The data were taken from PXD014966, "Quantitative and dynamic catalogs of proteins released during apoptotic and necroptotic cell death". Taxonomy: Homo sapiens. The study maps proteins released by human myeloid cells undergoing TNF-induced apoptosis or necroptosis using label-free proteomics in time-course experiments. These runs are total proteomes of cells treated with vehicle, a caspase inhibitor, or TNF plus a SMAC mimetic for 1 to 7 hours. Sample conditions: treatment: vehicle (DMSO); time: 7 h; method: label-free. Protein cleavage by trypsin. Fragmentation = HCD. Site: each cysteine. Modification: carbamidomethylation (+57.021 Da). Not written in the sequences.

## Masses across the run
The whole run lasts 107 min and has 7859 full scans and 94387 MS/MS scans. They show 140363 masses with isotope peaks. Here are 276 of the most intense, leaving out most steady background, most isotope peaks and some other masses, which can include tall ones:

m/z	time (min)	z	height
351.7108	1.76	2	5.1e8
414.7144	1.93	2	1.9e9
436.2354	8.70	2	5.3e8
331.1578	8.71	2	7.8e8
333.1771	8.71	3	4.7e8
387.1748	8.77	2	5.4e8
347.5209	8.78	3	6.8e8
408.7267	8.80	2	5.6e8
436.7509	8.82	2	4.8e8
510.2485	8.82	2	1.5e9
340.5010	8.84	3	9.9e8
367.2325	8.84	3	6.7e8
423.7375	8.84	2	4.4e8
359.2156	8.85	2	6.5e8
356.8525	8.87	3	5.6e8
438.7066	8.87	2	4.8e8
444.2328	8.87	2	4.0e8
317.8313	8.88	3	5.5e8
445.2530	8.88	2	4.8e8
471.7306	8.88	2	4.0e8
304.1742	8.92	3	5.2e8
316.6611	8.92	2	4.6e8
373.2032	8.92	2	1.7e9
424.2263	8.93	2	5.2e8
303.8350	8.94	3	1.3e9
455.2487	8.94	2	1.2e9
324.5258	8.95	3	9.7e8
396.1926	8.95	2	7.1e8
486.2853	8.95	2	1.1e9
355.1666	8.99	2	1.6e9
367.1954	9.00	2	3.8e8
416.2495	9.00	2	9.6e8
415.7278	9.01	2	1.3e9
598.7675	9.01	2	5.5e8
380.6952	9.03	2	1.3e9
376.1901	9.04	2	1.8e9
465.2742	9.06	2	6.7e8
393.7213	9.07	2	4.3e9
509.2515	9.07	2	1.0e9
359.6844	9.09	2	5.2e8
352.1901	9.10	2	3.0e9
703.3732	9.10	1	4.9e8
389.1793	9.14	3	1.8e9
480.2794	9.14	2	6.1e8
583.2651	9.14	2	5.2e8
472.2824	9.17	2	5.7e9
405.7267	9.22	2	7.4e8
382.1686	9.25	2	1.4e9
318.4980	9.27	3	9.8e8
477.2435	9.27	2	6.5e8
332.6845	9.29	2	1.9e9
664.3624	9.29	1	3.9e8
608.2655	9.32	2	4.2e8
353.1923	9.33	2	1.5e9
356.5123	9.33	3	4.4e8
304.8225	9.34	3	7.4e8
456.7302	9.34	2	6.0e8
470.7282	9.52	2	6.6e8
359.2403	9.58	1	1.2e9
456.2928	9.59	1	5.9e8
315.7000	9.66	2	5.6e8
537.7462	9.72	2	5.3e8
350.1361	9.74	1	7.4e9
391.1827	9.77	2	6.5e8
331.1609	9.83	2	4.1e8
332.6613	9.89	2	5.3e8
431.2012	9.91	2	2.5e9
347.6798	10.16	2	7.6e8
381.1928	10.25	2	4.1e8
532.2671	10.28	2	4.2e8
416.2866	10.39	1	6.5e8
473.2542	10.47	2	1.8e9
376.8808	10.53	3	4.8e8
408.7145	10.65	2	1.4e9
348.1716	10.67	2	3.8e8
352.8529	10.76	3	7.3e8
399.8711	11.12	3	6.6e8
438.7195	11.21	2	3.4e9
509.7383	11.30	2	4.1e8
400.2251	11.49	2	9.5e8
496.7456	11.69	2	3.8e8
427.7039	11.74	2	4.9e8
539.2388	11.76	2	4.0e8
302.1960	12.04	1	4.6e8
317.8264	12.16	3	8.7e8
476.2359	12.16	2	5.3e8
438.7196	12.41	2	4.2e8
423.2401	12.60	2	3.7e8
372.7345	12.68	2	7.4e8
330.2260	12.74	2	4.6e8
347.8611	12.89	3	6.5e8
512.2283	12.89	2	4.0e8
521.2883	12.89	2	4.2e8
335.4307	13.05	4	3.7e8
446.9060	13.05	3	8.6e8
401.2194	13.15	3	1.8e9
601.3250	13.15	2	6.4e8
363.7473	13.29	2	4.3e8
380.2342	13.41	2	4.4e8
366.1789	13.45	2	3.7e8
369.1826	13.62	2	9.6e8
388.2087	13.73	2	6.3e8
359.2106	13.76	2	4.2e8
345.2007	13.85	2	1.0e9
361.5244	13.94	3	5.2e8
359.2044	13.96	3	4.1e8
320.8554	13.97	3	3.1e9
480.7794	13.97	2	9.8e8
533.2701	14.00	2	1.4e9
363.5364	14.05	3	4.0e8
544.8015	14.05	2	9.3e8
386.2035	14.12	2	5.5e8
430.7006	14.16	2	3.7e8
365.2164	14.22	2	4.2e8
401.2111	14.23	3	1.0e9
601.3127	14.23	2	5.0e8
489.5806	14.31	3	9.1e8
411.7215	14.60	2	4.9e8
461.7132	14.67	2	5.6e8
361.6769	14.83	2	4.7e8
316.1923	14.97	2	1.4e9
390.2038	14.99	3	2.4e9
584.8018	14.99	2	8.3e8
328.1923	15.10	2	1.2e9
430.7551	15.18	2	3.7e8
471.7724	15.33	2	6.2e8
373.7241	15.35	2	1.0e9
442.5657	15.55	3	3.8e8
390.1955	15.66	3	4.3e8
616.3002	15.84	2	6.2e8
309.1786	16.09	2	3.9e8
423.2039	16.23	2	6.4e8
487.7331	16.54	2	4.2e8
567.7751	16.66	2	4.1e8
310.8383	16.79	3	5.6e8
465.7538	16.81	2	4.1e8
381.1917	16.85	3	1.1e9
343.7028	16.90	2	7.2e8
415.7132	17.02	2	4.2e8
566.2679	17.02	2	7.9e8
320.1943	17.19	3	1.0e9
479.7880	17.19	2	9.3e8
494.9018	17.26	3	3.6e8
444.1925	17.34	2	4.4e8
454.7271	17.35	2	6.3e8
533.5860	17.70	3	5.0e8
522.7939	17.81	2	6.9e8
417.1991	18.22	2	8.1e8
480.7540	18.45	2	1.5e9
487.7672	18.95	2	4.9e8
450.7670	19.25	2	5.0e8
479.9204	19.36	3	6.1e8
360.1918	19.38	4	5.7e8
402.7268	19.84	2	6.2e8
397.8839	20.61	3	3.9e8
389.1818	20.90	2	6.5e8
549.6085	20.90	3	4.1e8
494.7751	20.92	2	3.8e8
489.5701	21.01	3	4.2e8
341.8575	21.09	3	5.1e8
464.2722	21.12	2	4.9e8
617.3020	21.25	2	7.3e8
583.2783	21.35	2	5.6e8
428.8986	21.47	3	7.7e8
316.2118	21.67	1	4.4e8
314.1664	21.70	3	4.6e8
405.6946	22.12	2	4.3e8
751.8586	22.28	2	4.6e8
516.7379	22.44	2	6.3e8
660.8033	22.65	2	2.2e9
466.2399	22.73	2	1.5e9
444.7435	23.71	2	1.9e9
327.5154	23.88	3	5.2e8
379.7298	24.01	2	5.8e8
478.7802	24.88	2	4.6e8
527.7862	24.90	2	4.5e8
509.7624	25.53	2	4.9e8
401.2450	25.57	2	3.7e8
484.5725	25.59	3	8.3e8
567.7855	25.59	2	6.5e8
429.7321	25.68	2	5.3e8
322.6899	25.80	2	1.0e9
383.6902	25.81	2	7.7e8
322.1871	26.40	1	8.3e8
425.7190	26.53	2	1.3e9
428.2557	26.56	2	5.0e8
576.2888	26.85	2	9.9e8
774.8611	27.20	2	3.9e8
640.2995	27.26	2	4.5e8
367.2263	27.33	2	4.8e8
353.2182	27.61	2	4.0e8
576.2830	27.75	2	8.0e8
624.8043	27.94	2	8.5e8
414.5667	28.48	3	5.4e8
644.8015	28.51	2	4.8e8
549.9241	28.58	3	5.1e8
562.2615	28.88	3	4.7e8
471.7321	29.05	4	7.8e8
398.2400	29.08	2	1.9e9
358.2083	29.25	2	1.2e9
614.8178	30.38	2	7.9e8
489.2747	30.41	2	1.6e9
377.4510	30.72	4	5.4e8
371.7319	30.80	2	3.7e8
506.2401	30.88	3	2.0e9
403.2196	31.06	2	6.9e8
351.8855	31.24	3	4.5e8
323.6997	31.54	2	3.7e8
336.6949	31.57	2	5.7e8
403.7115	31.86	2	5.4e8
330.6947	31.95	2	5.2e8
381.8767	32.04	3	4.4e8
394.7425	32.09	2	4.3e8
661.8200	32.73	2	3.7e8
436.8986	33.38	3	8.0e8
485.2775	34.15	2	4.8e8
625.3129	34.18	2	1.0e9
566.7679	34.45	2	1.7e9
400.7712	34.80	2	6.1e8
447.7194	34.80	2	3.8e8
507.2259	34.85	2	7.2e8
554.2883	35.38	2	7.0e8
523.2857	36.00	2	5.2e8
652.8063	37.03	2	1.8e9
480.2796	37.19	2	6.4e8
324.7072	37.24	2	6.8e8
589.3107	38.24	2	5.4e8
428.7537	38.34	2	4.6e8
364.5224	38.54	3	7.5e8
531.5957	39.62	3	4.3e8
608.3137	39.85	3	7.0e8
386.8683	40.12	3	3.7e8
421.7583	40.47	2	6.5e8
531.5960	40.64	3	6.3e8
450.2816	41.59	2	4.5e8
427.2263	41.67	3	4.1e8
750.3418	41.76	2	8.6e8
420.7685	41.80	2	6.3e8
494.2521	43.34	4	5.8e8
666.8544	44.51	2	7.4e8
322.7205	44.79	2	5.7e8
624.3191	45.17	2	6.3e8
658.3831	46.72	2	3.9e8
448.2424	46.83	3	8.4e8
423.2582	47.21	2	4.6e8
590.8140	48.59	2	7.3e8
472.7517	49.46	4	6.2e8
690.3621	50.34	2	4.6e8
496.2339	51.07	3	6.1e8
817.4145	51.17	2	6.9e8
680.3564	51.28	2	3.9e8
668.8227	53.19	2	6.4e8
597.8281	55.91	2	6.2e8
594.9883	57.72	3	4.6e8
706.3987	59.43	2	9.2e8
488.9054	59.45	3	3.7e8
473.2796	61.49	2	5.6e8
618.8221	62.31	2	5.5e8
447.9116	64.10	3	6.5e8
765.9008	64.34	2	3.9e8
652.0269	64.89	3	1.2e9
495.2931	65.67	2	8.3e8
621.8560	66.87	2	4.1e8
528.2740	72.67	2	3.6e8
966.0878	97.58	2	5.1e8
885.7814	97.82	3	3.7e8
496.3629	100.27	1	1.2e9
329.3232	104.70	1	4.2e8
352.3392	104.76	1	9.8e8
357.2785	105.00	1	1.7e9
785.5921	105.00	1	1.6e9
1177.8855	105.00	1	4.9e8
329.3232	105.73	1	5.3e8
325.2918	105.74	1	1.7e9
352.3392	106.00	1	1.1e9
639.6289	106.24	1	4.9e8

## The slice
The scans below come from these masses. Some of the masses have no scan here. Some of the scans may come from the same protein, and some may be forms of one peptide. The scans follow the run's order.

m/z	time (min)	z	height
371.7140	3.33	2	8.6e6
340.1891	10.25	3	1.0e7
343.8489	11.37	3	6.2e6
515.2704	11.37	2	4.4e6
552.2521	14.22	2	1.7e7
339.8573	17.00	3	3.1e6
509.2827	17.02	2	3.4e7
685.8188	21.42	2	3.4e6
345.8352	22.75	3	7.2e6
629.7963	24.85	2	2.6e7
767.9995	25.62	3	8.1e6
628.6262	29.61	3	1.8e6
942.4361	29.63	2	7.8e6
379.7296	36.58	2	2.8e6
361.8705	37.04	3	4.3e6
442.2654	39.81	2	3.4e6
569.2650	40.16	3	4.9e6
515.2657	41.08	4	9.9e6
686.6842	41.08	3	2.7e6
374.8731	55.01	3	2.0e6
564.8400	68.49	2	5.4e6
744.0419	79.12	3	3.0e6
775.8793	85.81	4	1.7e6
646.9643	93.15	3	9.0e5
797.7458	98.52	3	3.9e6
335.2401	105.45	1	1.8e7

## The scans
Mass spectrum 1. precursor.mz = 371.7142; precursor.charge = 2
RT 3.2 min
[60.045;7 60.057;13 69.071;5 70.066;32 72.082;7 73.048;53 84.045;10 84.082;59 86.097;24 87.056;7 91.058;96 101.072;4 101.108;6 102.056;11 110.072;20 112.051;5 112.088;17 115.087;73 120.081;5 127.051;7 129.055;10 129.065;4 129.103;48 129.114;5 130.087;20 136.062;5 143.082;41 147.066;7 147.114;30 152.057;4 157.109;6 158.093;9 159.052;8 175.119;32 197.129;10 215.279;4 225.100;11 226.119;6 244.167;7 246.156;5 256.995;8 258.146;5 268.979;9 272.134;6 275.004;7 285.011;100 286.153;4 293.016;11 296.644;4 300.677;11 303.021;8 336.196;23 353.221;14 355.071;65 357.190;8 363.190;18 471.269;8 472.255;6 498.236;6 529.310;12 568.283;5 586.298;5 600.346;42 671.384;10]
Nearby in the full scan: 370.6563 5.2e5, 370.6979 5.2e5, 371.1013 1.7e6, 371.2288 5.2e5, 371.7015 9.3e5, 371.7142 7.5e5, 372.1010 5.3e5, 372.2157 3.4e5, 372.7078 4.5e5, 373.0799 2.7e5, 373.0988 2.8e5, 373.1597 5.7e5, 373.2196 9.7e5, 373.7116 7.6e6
Assignment: AAAERPK, high, 98%
Assignments: 147.114: y(1), 244.167: y(2), 529.310: y(4), 600.346: y(5), 300.677: y(5) 2+, 671.384: y(6), 336.196: y(6) 2+, 143.082: b(2), 129.103: y(1)-H2O, 130.087: y(1)-NH3, 115.087: a(2), 357.190: int(AER), 70.066: Imm-P, 84.045: Imm-E-H2O, 84.082: Imm-K-NH3, 101.108: Imm-K, 102.056: Imm-E, 112.088: Imm-R-NH3, 129.114: Imm-R

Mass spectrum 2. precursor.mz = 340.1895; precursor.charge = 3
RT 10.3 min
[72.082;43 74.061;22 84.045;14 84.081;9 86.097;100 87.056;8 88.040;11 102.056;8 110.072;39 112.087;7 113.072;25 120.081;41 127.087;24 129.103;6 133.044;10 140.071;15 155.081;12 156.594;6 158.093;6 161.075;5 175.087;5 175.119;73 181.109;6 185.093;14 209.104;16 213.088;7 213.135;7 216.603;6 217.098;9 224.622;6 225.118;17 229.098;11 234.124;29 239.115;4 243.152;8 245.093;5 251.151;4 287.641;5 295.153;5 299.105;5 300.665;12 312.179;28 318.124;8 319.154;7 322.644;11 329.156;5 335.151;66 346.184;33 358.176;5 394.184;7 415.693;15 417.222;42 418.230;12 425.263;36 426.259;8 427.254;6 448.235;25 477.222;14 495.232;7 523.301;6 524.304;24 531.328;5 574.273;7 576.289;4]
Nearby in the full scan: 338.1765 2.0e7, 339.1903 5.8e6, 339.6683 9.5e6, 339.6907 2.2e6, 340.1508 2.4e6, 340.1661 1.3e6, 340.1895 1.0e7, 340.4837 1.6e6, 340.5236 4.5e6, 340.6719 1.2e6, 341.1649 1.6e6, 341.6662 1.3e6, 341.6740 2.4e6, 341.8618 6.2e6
Assignment: HAQGTVLHR, high, 99%
Assignments: 175.119: y(1), 312.179: y(2), 156.594: y(2) 2+, 425.263: y(3), 213.135: y(3) 2+, 209.104: b(2), 394.184: b(4), 495.232: b(5), 158.093: y(1)-NH3, 295.153: y(2)-NH3, 319.154: b(3)-H2O, 477.222: b(5)-H2O, 239.115: b(5)-H2O 2+, 576.289: b(6)-H2O, 181.109: a(2), 72.082: Imm-V, 74.061: Imm-T, 84.045: Imm-Q-NH3, 86.097: Imm-L/I, 110.072: Imm-H, 112.087: Imm-R-NH3

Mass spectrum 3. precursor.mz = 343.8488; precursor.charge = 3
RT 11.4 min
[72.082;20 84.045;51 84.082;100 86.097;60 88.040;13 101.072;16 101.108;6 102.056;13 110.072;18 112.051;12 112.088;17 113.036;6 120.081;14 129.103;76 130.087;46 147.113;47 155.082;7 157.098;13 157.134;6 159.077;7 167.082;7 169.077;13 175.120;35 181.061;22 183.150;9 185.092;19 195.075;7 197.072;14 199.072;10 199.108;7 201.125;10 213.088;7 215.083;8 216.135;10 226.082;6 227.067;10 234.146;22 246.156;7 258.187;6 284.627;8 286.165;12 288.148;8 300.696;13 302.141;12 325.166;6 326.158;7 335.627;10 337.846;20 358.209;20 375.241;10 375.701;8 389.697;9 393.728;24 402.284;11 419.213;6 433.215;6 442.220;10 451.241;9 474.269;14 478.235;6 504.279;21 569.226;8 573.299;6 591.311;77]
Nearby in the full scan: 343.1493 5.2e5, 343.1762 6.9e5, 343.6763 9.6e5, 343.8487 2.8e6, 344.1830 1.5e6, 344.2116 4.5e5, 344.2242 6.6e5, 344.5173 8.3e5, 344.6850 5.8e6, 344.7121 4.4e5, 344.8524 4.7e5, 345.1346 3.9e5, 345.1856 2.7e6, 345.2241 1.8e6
Assignment: QDADRPLSK, high, 99%
Assignments: 147.113: y(1), 234.146: y(2), 300.696: y(5) 2+, 358.209: y(6) 2+, 393.728: y(7) 2+, 451.241: y(8) 2+, 442.220: b(8) 2+, 129.103: y(1)-H2O, 130.087: y(1)-NH3, 216.135: y(2)-H2O, 226.082: b(2)-H2O, 227.067: b(2)-NH3, 284.627: b(5)-H2O 2+, 389.697: b(7)-H2O 2+, 433.215: b(8)-H2O 2+, 101.072: a(1), 337.846: p-H2O 3+, 84.045: Imm-Q-NH3, 84.082: Imm-K-NH3, 86.097: Imm-L/I, 88.040: Imm-D, 101.108: Imm-K, 112.088: Imm-R-NH3

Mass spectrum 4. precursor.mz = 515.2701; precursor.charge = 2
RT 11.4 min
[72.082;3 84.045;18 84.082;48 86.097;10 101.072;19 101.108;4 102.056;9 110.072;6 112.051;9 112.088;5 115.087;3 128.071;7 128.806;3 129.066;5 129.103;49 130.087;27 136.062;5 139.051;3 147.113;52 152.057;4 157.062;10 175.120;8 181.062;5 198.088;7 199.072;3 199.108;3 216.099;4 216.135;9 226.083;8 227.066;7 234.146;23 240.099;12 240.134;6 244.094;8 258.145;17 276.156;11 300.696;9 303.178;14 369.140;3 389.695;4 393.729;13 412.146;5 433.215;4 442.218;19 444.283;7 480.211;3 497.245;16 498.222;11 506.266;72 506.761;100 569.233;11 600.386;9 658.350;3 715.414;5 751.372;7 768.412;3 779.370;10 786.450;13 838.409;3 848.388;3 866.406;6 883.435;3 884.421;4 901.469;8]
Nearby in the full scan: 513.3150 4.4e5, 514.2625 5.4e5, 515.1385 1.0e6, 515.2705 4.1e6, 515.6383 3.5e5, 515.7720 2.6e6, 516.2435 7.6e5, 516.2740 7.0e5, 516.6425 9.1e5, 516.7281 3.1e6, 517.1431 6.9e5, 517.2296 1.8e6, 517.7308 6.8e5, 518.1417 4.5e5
The same neutral mass as scan 3, in a different charge state and at about the same time. Recurring here: that scan's b(8) 2+, y(1), y(2), y(5) 2+ and y(7) 2+.
Assignment: QDADRPLSK, high, 99%
Assignments: 147.113: y(1), 234.146: y(2), 444.283: y(4), 600.386: y(5), 300.696: y(5) 2+, 715.414: y(6), 786.450: y(7), 393.729: y(7) 2+, 901.469: y(8), 244.094: b(2), 883.435: b(8), 442.218: b(8) 2+, 129.103: y(1)-H2O, 130.087: y(1)-NH3, 216.135: y(2)-H2O, 226.083: b(2)-H2O, 227.066: b(2)-NH3, 412.146: b(4)-H2O, 569.233: b(5)-NH3, 779.370: b(7)-NH3, 389.695: b(7)-H2O 2+, 866.406: b(8)-NH3, 433.215: b(8)-H2O 2+, 101.072: a(1), 216.099: a(2), 506.266: p-H2O 2+, 506.761: p-NH3 2+, 84.045: Imm-Q-NH3, 84.082: Imm-K-NH3, 86.097: Imm-L/I, 101.108: Imm-K, 112.088: Imm-R-NH3

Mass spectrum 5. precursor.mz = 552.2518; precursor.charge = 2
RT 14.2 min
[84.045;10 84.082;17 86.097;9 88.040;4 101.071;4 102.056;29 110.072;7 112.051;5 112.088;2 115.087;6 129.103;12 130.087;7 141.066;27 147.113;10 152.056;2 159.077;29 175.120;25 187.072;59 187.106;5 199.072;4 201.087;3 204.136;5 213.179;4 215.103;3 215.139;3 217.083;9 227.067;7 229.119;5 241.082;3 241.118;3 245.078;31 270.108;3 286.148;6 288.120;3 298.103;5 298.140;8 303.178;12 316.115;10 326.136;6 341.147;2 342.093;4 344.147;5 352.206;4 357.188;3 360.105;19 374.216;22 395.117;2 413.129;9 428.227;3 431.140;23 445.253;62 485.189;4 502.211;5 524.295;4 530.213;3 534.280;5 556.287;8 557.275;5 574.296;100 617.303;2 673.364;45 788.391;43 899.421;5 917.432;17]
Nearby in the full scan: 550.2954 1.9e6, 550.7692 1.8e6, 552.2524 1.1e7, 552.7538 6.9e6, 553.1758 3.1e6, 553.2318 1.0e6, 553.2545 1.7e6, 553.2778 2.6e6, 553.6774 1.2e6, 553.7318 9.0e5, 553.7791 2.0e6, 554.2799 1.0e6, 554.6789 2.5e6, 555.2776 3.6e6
Assignment: ADEDVEAAQR, high, 99%
Assignments: 175.120: y(1), 303.178: y(2), 374.216: y(3), 445.253: y(4), 574.296: y(5), 673.364: y(6), 788.391: y(7), 917.432: y(8), 187.072: b(2), 316.115: b(3), 431.140: b(4), 530.213: b(5), 286.148: y(2)-NH3, 357.188: y(3)-NH3, 428.227: y(4)-NH3, 556.287: y(5)-H2O, 557.275: y(5)-NH3, 899.421: y(8)-H2O, 298.103: b(3)-H2O, 413.129: b(4)-H2O, 159.077: a(2), 288.120: a(3), 187.106: int(DV-CO), 201.087: int(EA), 215.103: int(DV), 217.083: int(DE-CO), 227.067: int(DE-H2O), 229.119: int(VE), 245.078: int(DE), 326.136: int(EDV-H2O), 342.093: int(DED-H2O), 344.147: int(EDV), 360.105: int(DED), 84.045: Imm-E-H2O, 88.040: Imm-D, 101.071: Imm-Q, 102.056: Imm-E, 112.088: Imm-R-NH3

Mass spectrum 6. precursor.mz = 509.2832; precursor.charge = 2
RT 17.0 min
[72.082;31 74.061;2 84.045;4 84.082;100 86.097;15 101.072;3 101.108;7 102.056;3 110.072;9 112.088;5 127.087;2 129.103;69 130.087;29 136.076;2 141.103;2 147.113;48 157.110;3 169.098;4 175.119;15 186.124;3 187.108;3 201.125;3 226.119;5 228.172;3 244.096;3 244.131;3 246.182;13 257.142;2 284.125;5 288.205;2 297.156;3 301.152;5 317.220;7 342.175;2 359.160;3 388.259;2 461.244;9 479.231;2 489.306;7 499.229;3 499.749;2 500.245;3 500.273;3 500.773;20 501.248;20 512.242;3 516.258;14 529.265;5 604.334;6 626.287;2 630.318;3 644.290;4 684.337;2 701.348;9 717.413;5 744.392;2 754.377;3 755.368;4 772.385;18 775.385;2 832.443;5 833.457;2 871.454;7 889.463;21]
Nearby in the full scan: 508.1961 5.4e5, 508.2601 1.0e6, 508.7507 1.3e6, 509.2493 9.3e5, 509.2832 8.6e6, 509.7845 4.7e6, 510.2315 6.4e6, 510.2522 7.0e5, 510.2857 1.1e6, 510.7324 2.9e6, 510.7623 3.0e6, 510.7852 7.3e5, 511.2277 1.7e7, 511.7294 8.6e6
Assignment: KGDLDTAAVK, high, 99%
Assignments: 147.113: y(1), 246.182: y(2), 317.220: y(3), 388.259: y(4), 489.306: y(5), 604.334: y(6), 717.413: y(7), 832.443: y(8), 889.463: y(9), 186.124: b(2), 301.152: b(3), 529.265: b(5), 630.318: b(6), 701.348: b(7), 772.385: b(8), 871.454: b(9), 129.103: y(1)-H2O, 130.087: y(1)-NH3, 228.172: y(2)-H2O, 169.098: b(2)-NH3, 284.125: b(3)-NH3, 512.242: b(5)-NH3, 342.175: b(7)-H2O 2+, 754.377: b(8)-H2O, 755.368: b(8)-NH3, 101.108: a(1), 744.392: a(8), 500.273: p-H2O 2+, 500.773: p-NH3 2+, 226.119: int(TAA-H2O), 244.131: int(TAA), 359.160: int(DTAA), 72.082: Imm-V, 74.061: Imm-T, 84.082: Imm-K-NH3, 86.097: Imm-L/I

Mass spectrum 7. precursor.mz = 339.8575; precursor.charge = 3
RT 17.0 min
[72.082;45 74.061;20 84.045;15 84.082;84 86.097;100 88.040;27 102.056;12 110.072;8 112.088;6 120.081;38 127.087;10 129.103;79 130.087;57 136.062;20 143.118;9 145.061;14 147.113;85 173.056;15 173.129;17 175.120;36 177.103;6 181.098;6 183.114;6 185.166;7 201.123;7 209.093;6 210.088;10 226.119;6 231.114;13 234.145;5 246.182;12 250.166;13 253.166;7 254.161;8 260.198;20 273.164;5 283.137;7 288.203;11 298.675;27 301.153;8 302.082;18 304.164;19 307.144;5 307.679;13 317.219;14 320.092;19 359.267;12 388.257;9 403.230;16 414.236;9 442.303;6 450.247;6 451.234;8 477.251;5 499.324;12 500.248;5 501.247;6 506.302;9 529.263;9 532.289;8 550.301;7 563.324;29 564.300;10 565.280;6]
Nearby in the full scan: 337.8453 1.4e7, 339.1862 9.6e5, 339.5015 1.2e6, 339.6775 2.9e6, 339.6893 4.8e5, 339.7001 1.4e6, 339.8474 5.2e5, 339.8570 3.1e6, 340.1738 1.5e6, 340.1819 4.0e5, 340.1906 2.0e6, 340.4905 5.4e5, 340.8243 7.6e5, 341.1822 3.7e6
The same neutral mass as scan 6, at another charge and at about the same time. The peaks in common include that scan's b(3), b(5), y(1), y(2), y(3) and y(4).
Assignment: KGDLDTAAVK, high, 99%
Assignments: 147.113: y(1), 74.061: y(1) 2+, 246.182: y(2), 317.219: y(3), 388.257: y(4), 301.153: b(3), 414.236: b(4), 529.263: b(5), 129.103: y(1)-H2O, 130.087: y(1)-NH3, 307.144: b(6)-NH3 2+, 72.082: Imm-V, 84.082: Imm-K-NH3, 86.097: Imm-L/I, 88.040: Imm-D

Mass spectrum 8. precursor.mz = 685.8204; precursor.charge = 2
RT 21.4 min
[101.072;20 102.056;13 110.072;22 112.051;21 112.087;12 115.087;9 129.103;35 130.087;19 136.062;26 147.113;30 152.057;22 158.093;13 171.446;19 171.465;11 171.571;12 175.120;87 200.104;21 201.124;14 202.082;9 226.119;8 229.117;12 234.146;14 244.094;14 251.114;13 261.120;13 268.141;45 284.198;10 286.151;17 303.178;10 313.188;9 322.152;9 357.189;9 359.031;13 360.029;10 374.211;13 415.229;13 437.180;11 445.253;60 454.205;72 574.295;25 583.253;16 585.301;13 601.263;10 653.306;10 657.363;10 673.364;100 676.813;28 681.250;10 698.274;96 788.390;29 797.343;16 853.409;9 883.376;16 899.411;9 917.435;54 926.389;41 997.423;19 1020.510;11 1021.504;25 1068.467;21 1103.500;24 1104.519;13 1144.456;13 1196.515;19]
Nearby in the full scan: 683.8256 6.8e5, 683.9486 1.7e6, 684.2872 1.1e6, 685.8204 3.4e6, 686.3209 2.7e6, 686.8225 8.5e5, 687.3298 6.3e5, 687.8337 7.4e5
Relative to scan 5, this peptide measures about 267.14 Da heavier. Shared peaks include that scan's y(1), y(2), y(3), y(4), y(5), y(6), y(7) and y(8). Moved by the same mass: that scan's b(2) to 454.205 (b(4) here), b(3) to 583.253 (b(5) here), b(4) to 698.274 (b(6) here), b(5) to 797.343 (b(7) here).
Assignment: (pyro)-QRADEDVEAAQR, high, 99%
Assignments: 175.120: y(1), 303.178: y(2), 374.211: y(3), 445.253: y(4), 574.295: y(5), 673.364: y(6), 788.390: y(7), 917.435: y(8), 1103.500: y(10), 268.141: b(2), 454.205: b(4), 583.253: b(5), 698.274: b(6), 797.343: b(7), 926.389: b(8), 997.423: b(9), 1068.467: b(10), 1196.515: b(11), 158.093: y(1)-NH3, 286.151: y(2)-NH3, 357.189: y(3)-NH3, 251.114: b(2)-NH3, 322.152: b(3)-NH3, 437.180: b(4)-NH3, 681.250: b(6)-NH3, 676.813: p-H2O 2+, 200.104: int(AQ), 201.124: int(VE-CO), 229.117: int(VE), 101.072: Imm-Q, 102.056: Imm-E, 112.087: Imm-R-NH3

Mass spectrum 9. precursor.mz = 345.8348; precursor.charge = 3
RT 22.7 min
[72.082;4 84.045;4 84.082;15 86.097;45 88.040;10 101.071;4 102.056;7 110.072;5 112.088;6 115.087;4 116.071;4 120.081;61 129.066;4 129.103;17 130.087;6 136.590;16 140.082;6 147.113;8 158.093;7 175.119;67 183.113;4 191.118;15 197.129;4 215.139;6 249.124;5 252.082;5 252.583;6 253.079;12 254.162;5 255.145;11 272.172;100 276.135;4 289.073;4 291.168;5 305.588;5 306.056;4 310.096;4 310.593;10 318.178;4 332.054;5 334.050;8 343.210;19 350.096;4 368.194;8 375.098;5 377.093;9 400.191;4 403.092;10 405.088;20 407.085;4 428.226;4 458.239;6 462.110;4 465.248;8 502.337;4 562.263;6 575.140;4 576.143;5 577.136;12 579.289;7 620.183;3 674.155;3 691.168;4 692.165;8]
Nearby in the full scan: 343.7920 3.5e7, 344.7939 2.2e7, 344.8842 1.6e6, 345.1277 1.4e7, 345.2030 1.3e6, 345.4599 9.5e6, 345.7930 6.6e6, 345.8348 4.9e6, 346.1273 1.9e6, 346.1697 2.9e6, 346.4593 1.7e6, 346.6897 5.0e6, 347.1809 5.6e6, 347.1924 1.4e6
Assignment: AFELM(ox)HSGK, fairly high, 90%
Assignments: 147.113: y(1), 291.168: y(3), 428.226: y(4), 129.103: y(1)-H2O, 130.087: y(1)-NH3, 400.191: y(7)-H2O 2+, 191.118: a(2), 84.045: Imm-E-H2O, 84.082: Imm-K-NH3, 86.097: Imm-L/I, 102.056: Imm-E, 110.072: Imm-H, 120.081: Imm-F

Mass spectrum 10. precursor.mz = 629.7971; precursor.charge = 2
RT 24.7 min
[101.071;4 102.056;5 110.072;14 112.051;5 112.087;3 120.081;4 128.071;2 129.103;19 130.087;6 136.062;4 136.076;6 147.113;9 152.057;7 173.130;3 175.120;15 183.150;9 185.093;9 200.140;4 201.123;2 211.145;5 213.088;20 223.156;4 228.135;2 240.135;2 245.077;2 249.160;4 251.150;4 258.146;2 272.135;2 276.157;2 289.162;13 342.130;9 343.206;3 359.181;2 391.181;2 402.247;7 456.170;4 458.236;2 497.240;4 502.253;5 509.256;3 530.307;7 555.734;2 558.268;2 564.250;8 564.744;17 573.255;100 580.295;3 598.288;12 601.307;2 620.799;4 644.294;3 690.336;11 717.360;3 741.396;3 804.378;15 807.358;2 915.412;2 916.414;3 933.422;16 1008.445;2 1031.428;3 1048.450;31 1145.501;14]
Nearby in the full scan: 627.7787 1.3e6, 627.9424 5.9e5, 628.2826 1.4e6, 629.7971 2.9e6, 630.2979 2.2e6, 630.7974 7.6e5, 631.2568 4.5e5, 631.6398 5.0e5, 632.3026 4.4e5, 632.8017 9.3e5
Assignment: IPDENCQINR, high, 99%
Assignments: 175.120: y(1), 289.162: y(2), 402.247: y(3), 530.307: y(4), 690.336: y(5), 804.378: y(6), 933.422: y(7), 1048.450: y(8), 1145.501: y(9), 573.255: y(9) 2+, 211.145: b(2), 272.135: y(2)-NH3, 915.412: y(7)-H2O, 1031.428: y(8)-NH3, 564.250: y(9)-H2O 2+, 564.744: y(9)-NH3 2+, 183.150: a(2), 185.093: int(PD-CO), 200.140: int(IN-CO), 213.088: int(PD), 228.135: int(IN), 245.077: int(DE), 342.130: int(PDE), 456.170: int(PDEN), 101.071: Imm-Q, 102.056: Imm-E, 112.087: Imm-R-NH3

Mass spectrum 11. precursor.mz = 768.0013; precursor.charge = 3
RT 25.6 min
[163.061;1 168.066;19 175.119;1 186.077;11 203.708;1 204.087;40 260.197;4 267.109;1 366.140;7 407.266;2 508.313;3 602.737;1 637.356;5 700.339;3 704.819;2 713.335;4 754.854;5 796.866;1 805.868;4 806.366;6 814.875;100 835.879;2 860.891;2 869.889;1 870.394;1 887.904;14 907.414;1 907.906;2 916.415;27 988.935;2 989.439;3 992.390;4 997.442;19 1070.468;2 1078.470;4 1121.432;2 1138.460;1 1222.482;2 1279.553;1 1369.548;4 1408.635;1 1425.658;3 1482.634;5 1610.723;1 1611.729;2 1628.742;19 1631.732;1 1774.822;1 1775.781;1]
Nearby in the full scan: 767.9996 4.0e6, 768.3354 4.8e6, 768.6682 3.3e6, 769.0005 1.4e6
Assignment: NDRN(HexNAc2Hex2Fuc1)SSDETFLK, fairly high, 90%
Assignments: 260.197: y(2), 407.266: y(3), 508.313: y(4), 637.356: y(5), 1279.553: b(11), 168.066: HexNAc-2H2O, 186.077: HexNAc-H2O, 204.087: HexNAc, 366.140: HexHexNAc, 713.335: Y0 2+, 814.875: Y1 2+, 887.904: Y1+Fuc 2+, 916.415: Y2 2+, 989.439: Y2+Fuc 2+, 997.442: Y3 2+, 1078.470: Y4 2+, 1425.658: Y0, 1628.742: Y1

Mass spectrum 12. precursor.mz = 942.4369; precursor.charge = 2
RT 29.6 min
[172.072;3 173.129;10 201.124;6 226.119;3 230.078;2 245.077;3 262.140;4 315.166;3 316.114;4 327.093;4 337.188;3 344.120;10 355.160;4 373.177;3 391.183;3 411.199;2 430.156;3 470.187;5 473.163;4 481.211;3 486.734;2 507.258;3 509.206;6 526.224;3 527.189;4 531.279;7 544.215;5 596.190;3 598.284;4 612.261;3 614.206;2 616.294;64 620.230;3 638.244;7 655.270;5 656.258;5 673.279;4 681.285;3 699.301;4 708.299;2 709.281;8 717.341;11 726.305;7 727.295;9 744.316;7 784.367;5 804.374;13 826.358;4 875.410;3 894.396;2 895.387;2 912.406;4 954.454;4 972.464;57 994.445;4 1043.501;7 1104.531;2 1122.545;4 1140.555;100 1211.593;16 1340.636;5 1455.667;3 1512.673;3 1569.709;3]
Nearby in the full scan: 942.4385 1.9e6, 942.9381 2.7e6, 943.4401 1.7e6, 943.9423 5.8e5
Assignment: SLNGGDEAPAPASTPQEDK, high, 99%
Assignments: 262.140: y(2), 391.183: y(3), 616.294: y(5), 717.341: y(6), 804.374: y(7), 875.410: y(8), 972.464: y(9), 486.734: y(9) 2+, 1043.501: y(10), 1140.555: y(11), 1211.593: y(12), 1340.636: y(13), 1455.667: y(14), 1512.673: y(15), 1569.709: y(16), 201.124: b(2), 315.166: b(3), 673.279: b(7), 744.316: b(8), 912.406: b(10), 598.284: y(5)-H2O, 954.454: y(9)-H2O, 1122.545: y(11)-H2O, 355.160: b(4)-NH3, 411.199: b(5)-H2O, 526.224: b(6)-H2O, 655.270: b(7)-H2O, 656.258: b(7)-NH3, 726.305: b(8)-H2O, 727.295: b(8)-NH3, 894.396: b(10)-H2O, 895.387: b(10)-NH3, 173.129: a(2), 172.072: int(NG), 226.119: int(PQ), 230.078: int(GGD), 245.077: int(DE), 316.114: int(DEA), 337.188: int(APAP), 344.120: int(NGGD), 470.187: int(PQED)

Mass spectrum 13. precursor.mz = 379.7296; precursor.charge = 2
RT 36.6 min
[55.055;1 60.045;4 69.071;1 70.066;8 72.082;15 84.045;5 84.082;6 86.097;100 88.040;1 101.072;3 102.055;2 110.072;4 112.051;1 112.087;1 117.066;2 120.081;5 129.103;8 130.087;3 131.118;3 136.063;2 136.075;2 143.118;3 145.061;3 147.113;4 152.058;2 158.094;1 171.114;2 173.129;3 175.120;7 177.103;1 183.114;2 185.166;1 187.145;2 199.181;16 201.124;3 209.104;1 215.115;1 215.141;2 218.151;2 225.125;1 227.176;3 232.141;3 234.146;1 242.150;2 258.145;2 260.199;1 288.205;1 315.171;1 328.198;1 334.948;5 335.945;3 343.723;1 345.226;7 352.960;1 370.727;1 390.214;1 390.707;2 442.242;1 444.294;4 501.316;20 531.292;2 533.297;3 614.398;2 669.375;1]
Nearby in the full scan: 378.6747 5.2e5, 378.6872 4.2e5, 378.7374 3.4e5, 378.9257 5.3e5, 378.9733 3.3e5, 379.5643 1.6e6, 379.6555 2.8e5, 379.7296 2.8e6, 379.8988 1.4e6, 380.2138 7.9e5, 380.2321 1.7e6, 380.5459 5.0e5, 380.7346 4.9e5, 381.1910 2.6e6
Assignment: SGLGVIGR, high, 99%
Assignments: 175.120: y(1), 232.141: y(2), 345.226: y(3), 444.294: y(4), 501.316: y(5), 614.398: y(6), 145.061: b(2), 258.145: b(3), 315.171: b(4), 158.094: y(1)-NH3, 215.115: y(2)-NH3, 328.198: y(3)-NH3, 60.045: a(1), 117.066: a(2), 370.727: p-H2O 2+, 143.118: int(GL-CO), 171.114: int(GL), 72.082: Imm-V, 86.097: Imm-L/I, 112.087: Imm-R-NH3

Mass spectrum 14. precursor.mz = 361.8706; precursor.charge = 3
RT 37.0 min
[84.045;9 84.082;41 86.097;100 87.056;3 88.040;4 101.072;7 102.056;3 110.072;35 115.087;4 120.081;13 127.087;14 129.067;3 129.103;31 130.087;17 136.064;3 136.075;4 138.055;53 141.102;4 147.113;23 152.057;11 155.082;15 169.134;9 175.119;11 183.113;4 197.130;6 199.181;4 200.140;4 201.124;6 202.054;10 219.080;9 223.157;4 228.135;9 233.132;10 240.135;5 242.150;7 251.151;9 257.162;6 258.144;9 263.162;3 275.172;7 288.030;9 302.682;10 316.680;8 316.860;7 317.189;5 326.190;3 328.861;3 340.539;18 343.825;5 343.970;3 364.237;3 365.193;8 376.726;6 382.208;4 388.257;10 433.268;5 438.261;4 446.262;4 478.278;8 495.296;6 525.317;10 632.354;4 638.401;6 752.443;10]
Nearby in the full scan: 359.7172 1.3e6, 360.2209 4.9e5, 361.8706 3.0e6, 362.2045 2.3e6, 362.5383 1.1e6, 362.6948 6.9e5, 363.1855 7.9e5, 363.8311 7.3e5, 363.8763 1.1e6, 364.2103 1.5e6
Assignment: AM(ox)INLHIQK, high, 99%
Assignments: 147.113: y(1), 275.172: y(2), 388.257: y(3), 525.317: y(4), 263.162: y(4) 2+, 638.401: y(5), 752.443: y(6), 376.726: y(6) 2+, 433.268: y(7) 2+, 219.080: b(2), 129.103: y(1)-H2O, 130.087: y(1)-NH3, 257.162: y(2)-H2O, 258.144: y(2)-NH3, 155.082: b(2)-CH4SO, 382.208: b(4)-CH4SO, 495.296: b(5)-CH4SO, 632.354: b(6)-CH4SO, 340.539: p-CH4SO 3+, 364.237: int(LHI), 365.193: int(NLH), 478.278: int(INLH), 84.045: Imm-Q-NH3, 84.082: Imm-K-NH3, 86.097: Imm-L/I, 87.056: Imm-N, 101.072: Imm-Q, 110.072: Imm-H

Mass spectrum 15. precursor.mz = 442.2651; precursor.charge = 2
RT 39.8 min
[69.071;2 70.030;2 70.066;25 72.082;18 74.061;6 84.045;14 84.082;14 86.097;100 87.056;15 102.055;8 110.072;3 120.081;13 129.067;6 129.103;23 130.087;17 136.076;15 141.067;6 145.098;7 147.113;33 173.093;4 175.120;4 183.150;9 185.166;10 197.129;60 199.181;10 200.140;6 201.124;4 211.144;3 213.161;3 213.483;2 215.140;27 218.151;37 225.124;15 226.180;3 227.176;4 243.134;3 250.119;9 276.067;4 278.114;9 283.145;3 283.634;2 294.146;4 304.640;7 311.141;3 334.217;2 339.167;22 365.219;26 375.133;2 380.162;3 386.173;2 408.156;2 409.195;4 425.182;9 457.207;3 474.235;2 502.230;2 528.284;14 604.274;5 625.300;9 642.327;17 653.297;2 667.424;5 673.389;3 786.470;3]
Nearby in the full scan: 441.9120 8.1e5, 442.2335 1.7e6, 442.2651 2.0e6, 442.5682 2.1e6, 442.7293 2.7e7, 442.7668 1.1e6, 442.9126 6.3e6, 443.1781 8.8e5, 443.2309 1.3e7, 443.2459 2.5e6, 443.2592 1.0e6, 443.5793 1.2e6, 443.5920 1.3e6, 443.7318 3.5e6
Assignment: no confident match

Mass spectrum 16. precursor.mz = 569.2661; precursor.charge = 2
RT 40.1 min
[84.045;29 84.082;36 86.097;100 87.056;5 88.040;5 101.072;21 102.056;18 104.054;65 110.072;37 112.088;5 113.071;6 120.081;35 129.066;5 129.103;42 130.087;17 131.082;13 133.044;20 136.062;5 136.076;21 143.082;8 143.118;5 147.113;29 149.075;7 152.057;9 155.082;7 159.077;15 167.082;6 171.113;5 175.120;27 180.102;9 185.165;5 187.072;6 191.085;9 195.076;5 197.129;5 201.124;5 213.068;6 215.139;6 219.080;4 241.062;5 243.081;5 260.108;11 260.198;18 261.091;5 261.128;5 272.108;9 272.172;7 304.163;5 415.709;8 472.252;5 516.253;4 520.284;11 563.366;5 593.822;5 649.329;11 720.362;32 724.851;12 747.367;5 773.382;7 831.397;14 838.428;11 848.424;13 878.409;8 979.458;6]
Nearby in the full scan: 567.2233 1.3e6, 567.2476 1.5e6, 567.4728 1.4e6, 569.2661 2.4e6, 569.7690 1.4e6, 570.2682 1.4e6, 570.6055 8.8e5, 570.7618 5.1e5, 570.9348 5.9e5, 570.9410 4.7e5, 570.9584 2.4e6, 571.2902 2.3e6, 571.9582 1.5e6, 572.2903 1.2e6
Assignment: ASMQAEMELK, high, 99%
Assignments: 147.113: y(1), 260.198: y(2), 520.284: y(4), 649.329: y(5), 720.362: y(6), 848.424: y(7), 979.458: y(8), 159.077: b(2), 129.103: y(1)-H2O, 130.087: y(1)-NH3, 831.397: y(7)-NH3, 415.709: y(7)-H2O 2+, 272.108: b(3)-H2O, 131.082: a(2), 191.085: int(SM-CO), 219.080: int(SM), 243.081: int(EM-H2O), 260.108: int(MQ), 261.091: int(EM), 84.045: Imm-E-H2O, 84.082: Imm-K-NH3, 86.097: Imm-L/I, 101.072: Imm-Q, 102.056: Imm-E, 104.054: Imm-M

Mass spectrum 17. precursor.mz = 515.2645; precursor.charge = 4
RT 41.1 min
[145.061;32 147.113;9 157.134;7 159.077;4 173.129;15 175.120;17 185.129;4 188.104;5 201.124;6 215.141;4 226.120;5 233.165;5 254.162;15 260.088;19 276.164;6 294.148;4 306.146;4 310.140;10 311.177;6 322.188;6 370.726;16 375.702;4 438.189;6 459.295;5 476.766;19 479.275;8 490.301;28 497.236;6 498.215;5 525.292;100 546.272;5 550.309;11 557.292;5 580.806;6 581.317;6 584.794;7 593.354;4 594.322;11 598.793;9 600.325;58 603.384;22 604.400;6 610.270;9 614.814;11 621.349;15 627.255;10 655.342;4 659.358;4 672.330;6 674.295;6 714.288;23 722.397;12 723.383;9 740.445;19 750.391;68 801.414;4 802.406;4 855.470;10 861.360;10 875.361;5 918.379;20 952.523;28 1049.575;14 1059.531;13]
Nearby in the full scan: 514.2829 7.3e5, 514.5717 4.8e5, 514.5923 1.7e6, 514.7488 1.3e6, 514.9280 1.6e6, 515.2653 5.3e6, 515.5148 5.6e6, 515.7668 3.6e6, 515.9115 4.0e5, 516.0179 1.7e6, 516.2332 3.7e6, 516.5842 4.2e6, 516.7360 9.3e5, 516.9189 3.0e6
Assignment: SGDPRPQAAEPPDHLTITR, high, 99%
Assignments: 175.120: y(1), 276.164: y(2), 490.301: y(4), 603.384: y(5), 740.445: y(6), 370.726: y(6) 2+, 855.470: y(7), 952.523: y(8), 476.766: y(8) 2+, 1049.575: y(9), 525.292: y(9) 2+, 600.325: y(16) 3+, 145.061: b(2), 260.088: b(3), 580.806: y(10)-H2O 2+, 215.141: int(LT), 226.120: int(PQ), 254.162: int(PR), 310.140: int(PPD), 479.275: int(PRPQ), 497.236: int(PQAAE), 550.309: int(PRPQA), 621.349: int(PRPQAA)
Probable co-eluting peptide: LGFSEYCR, charge 2, m/z 516.23; its peaks: 498.215: y(3), 627.255: y(4), 714.288: y(5), 861.360: y(6), 918.379: y(7)

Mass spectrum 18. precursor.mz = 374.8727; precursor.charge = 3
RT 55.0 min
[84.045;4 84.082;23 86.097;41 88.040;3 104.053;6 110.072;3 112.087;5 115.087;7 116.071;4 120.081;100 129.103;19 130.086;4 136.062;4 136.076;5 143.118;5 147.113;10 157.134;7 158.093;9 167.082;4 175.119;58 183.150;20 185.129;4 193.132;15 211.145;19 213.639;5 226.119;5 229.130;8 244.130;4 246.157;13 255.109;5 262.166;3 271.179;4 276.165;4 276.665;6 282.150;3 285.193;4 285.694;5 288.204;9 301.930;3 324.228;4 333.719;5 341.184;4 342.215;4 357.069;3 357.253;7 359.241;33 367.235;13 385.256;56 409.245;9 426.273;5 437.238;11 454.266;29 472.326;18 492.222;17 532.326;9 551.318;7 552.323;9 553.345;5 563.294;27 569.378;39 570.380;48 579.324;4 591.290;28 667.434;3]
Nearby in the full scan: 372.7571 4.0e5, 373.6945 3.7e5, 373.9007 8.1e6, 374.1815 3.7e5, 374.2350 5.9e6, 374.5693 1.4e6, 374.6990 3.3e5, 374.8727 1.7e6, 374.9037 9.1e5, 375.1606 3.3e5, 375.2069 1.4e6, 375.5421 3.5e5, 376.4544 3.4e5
Assignment: DRYGVFPLR, high, 98%
Assignments: 175.119: y(1), 288.204: y(2), 385.256: y(3), 193.132: y(3) 2+, 532.326: y(4), 492.222: b(4), 591.290: b(5), 158.093: y(1)-NH3, 271.179: y(2)-NH3, 255.109: b(2)-NH3, 88.040: a(1), 563.294: a(5), 183.150: int(PL-CO), 211.145: int(PL), 86.097: Imm-L/I, 112.087: Imm-R-NH3, 120.081: Imm-F, 136.076: Imm-Y
Probable co-eluting peptide: DKPLPPLLAR, charge 3, m/z 373.90; its peaks: 244.130: b(2), 246.157: y(2), 341.184: b(3), 359.241: y(3), 454.266: b(4), 472.326: y(4), 551.318: b(5), 569.378: y(5)

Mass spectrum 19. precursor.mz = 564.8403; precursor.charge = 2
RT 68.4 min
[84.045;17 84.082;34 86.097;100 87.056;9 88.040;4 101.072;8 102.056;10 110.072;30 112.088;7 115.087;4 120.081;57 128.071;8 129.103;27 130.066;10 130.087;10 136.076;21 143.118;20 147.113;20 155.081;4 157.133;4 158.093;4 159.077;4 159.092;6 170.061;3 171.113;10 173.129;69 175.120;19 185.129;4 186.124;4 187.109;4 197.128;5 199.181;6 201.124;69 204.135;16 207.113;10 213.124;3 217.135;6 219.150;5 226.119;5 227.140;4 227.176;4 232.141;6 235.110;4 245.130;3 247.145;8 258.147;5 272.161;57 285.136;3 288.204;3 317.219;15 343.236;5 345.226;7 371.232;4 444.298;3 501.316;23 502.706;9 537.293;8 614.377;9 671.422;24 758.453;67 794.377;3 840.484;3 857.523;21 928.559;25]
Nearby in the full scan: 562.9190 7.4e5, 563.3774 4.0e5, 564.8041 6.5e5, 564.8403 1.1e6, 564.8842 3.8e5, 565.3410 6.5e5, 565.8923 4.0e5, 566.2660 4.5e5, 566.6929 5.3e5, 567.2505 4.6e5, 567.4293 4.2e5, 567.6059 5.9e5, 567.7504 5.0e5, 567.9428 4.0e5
Compared with scan 13, this peptide measures about 370.22 Da heavier. The peaks in common include that scan's y(1), y(2), y(3), y(4) and y(5).
Assignment: SLAVSGLGVIGR, high, 99%
Assignments: 175.120: y(1), 232.141: y(2), 345.226: y(3), 444.298: y(4), 501.316: y(5), 671.422: y(7), 758.453: y(8), 857.523: y(9), 928.559: y(10), 201.124: b(2), 272.161: b(3), 371.232: b(4), 158.093: y(1)-NH3, 173.129: a(2), 343.236: a(4), 143.118: int(AV-CO), 157.133: int(LA-CO), 171.113: int(AV), 185.129: int(LA), 187.109: int(VS), 258.147: int(AVS), 86.097: Imm-L/I, 112.088: Imm-R-NH3

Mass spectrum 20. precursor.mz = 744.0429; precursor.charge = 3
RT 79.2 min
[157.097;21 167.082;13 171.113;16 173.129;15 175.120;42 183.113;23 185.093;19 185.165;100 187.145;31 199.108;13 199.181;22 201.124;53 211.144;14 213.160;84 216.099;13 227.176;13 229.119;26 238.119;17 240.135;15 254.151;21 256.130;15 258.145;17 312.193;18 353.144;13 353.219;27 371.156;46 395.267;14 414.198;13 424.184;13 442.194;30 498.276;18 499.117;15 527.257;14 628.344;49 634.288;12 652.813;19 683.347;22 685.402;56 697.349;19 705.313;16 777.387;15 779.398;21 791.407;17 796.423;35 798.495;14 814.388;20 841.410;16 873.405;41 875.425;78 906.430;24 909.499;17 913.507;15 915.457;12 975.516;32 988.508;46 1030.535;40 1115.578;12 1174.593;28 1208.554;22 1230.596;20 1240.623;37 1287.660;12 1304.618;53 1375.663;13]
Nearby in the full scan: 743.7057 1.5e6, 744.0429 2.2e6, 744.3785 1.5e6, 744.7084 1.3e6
Assignment: no reliable match

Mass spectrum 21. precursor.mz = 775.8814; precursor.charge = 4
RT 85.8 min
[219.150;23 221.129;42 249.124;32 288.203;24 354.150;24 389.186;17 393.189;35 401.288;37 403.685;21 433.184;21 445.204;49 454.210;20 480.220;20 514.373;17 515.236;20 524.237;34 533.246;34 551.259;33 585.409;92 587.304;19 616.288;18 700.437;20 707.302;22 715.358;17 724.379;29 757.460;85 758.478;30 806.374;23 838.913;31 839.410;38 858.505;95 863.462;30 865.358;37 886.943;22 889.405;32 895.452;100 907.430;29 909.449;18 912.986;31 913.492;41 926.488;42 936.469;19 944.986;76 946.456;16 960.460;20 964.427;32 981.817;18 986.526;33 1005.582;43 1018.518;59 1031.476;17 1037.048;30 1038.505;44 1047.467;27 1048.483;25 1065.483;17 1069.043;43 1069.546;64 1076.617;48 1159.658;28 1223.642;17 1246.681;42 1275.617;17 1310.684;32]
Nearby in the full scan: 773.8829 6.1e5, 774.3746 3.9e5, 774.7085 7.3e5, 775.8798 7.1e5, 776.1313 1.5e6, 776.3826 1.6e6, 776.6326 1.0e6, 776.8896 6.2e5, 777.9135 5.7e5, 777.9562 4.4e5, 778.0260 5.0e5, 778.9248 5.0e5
Assignment: ASPGHTPGCVTFVLNDHSM(ox)AFTGDALLIR, high, 99%
Assignments: 288.203: y(2), 401.288: y(3), 514.373: y(4), 585.409: y(5), 700.437: y(6), 757.460: y(7), 858.505: y(8), 1005.582: y(9), 1076.617: y(10), 1223.642: y(11), 1310.684: y(12), 724.379: y(13) 2+, 838.913: y(15) 2+, 895.452: y(16) 2+, 944.986: y(17) 2+, 1018.518: y(18) 2+, 1069.043: y(19) 2+, 1275.617: y(23) 2+, 551.259: b(6), 865.358: b(9), 433.184: b(9) 2+, 964.427: b(10), 1065.483: b(11), 533.246: b(11) 2+, 1048.483: b(20) 2+, 1159.658: y(11)-CH4SO, 1246.681: y(12)-CH4SO, 715.358: y(13)-H2O 2+, 886.943: y(16)-NH3 2+, 912.986: y(17)-CH4SO 2+, 936.469: y(17)-NH3 2+, 986.526: y(18)-CH4SO 2+, 1037.048: y(19)-CH4SO 2+, 1047.467: b(11)-H2O, 524.237: b(11)-H2O 2+, 221.129: int(TF-CO), 249.124: int(TF), 393.189: int(PGHT), 480.220: int(LNDH), 839.410: y(15) 2+ M+1, 913.492: y(17)-CH4SO 2+ M+1, 1069.546: y(19) 2+ M+1

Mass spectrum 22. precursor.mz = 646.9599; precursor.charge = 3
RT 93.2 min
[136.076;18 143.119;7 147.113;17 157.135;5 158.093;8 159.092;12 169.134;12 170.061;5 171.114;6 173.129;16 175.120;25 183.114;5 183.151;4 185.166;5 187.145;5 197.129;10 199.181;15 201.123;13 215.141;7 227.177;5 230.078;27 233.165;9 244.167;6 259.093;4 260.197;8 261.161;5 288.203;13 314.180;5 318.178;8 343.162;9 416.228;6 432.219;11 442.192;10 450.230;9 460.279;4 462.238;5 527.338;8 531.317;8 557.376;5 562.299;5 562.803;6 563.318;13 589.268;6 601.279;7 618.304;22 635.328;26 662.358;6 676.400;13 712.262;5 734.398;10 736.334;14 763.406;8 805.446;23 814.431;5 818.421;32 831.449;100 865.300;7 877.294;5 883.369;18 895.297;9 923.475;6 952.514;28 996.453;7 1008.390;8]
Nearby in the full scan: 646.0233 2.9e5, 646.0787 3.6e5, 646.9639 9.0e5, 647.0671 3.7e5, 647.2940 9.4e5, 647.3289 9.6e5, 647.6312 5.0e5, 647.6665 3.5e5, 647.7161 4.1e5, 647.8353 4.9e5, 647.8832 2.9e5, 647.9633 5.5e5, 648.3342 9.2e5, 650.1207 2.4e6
Assignment: VSIDPESNIISIWNNGK and an iron(III) ion in place of three protons (+52.911 Da), position not fixed by the fragments, low, 40%
Assignments: 147.113: y(1), 318.178: y(3), 432.219: y(4), 618.304: y(5), 818.421: y(7), 895.297: b(8), 1008.390: b(9), 601.279: y(5)-NH3, 877.294: b(8)-H2O, 159.092: Imm-W

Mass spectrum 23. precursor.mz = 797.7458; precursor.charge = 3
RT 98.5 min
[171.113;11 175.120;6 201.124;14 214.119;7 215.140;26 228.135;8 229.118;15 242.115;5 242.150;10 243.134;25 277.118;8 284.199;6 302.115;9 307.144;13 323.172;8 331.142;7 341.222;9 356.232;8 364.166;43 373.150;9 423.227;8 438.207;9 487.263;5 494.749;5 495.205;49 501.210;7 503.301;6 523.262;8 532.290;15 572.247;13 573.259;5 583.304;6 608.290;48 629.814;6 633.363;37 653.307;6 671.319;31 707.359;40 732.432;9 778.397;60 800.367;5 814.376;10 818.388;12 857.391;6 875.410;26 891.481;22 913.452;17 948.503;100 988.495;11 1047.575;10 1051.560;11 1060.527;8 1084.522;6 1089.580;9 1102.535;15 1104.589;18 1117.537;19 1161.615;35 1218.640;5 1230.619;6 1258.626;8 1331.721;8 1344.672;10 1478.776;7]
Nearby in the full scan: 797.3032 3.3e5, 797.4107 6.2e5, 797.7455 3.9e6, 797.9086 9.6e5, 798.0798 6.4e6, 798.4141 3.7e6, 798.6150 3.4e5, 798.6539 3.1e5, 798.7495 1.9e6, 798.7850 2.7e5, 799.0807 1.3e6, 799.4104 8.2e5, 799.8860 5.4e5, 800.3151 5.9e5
Assignment: LEPGSVCAVFGLGGVGLAVIMGCK, high, 99%
Assignments: 307.144: y(2), 364.166: y(3), 495.205: y(4), 608.290: y(5), 707.359: y(6), 778.397: y(7), 891.481: y(8), 948.503: y(9), 1047.575: y(10), 1104.589: y(11), 1161.615: y(12), 1331.721: y(14), 1478.776: y(15), 243.134: b(2), 583.304: b(6), 814.376: b(8), 913.452: b(9), 1060.527: b(10), 1117.537: b(11), 1230.619: b(12), 1344.672: b(14), 215.140: a(2), 171.113: int(AV), 214.119: int(GGV), 228.135: int(GLG), 242.115: int(PGS), 242.150: int(GLA), 284.199: int(LAV), 331.142: int(VCA), 341.222: int(VGLA), 501.210: int(PGSVC), 572.247: int(PGSVCA)

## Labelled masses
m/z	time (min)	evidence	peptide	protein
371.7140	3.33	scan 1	AAAERPK	TOP2B
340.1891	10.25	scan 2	HAQGTVLHR	CORO7 (or a close relative)
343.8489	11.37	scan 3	QDADRPLSK	CEP170
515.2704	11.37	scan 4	QDADRPLSK	CEP170
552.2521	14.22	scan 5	ADEDVEAAQR	DEF6
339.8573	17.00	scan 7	KGDLDTAAVK	TOP2B
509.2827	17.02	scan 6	KGDLDTAAVK	TOP2B
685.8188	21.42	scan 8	(pyro)-QRADEDVEAAQR	DEF6
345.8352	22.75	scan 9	AFELM(ox)HSGK	ADH5
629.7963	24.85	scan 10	IPDENCQINR	GPNMB
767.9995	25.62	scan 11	NDRN(HexNAc2Hex2Fuc1)SSDETFLK	GPNMB
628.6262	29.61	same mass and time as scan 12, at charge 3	SLNGGDEAPAPASTPQEDK	DEF6
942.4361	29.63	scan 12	SLNGGDEAPAPASTPQEDK	DEF6
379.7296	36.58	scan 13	SGLGVIGR	TOP2B
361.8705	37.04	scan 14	AM(ox)INLHIQK	CISD1
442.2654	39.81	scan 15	unassigned	-
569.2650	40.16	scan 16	ASMQAEMELK	DEF6
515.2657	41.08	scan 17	SGDPRPQAAEPPDHLTITR	CEP170 (or a close relative)
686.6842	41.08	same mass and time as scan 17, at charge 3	SGDPRPQAAEPPDHLTITR	CEP170 (or a close relative)
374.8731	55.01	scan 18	DRYGVFPLR	TOP2B
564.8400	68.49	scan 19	SLAVSGLGVIGR	TOP2B
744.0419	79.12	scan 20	unassigned	-
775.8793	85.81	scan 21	ASPGHTPGCVTFVLNDHSM(ox)AFTGDALLIR	ETHE1
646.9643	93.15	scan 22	VSIDPESNIISIWNNGK and an iron(III) ion in place of three protons (+52.911 Da), position not fixed by the fragments (only a guess)	TOP2B, if the peptide is right
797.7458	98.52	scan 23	LEPGSVCAVFGLGGVGLAVIMGCK	ADH5
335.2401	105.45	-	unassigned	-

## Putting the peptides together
- Scans 1, 6, 7, 13, 18 and 19: 5 peptides of DNA topoisomerase 2-beta (TOP2B, Q02880). These scans cover residues 488-508, 1262-1271 and 1363-1369 of its 1626 residues. Scan 22 may belong here too.
- Scans 3, 4 and 17: 2 peptides of Centrosomal protein of 170 kDa (CEP170, Q5SW79). These scans cover residues 692-700 and 1384-1402 of its 1584 residues. 1 of the peptides could also come from a close relative.
- Scans 5, 8, 12 and 16: 4 peptides of Differentially expressed in FDCP 6 homolog (DEF6, Q9H4E7). These scans cover residues 408-417, 520-531 and 606-624 of its 631 residues.
- Scans 9 and 23: 2 peptides of Alcohol dehydrogenase class-3 (ADH5, P11766). These scans cover residues 189-212 and 358-366 of its 374 residues.
- Scans 10 and 11: 2 peptides of Transmembrane glycoprotein NMB (GPNMB, Q14956). These scans cover residues 246-257 and 364-373 of its 572 residues.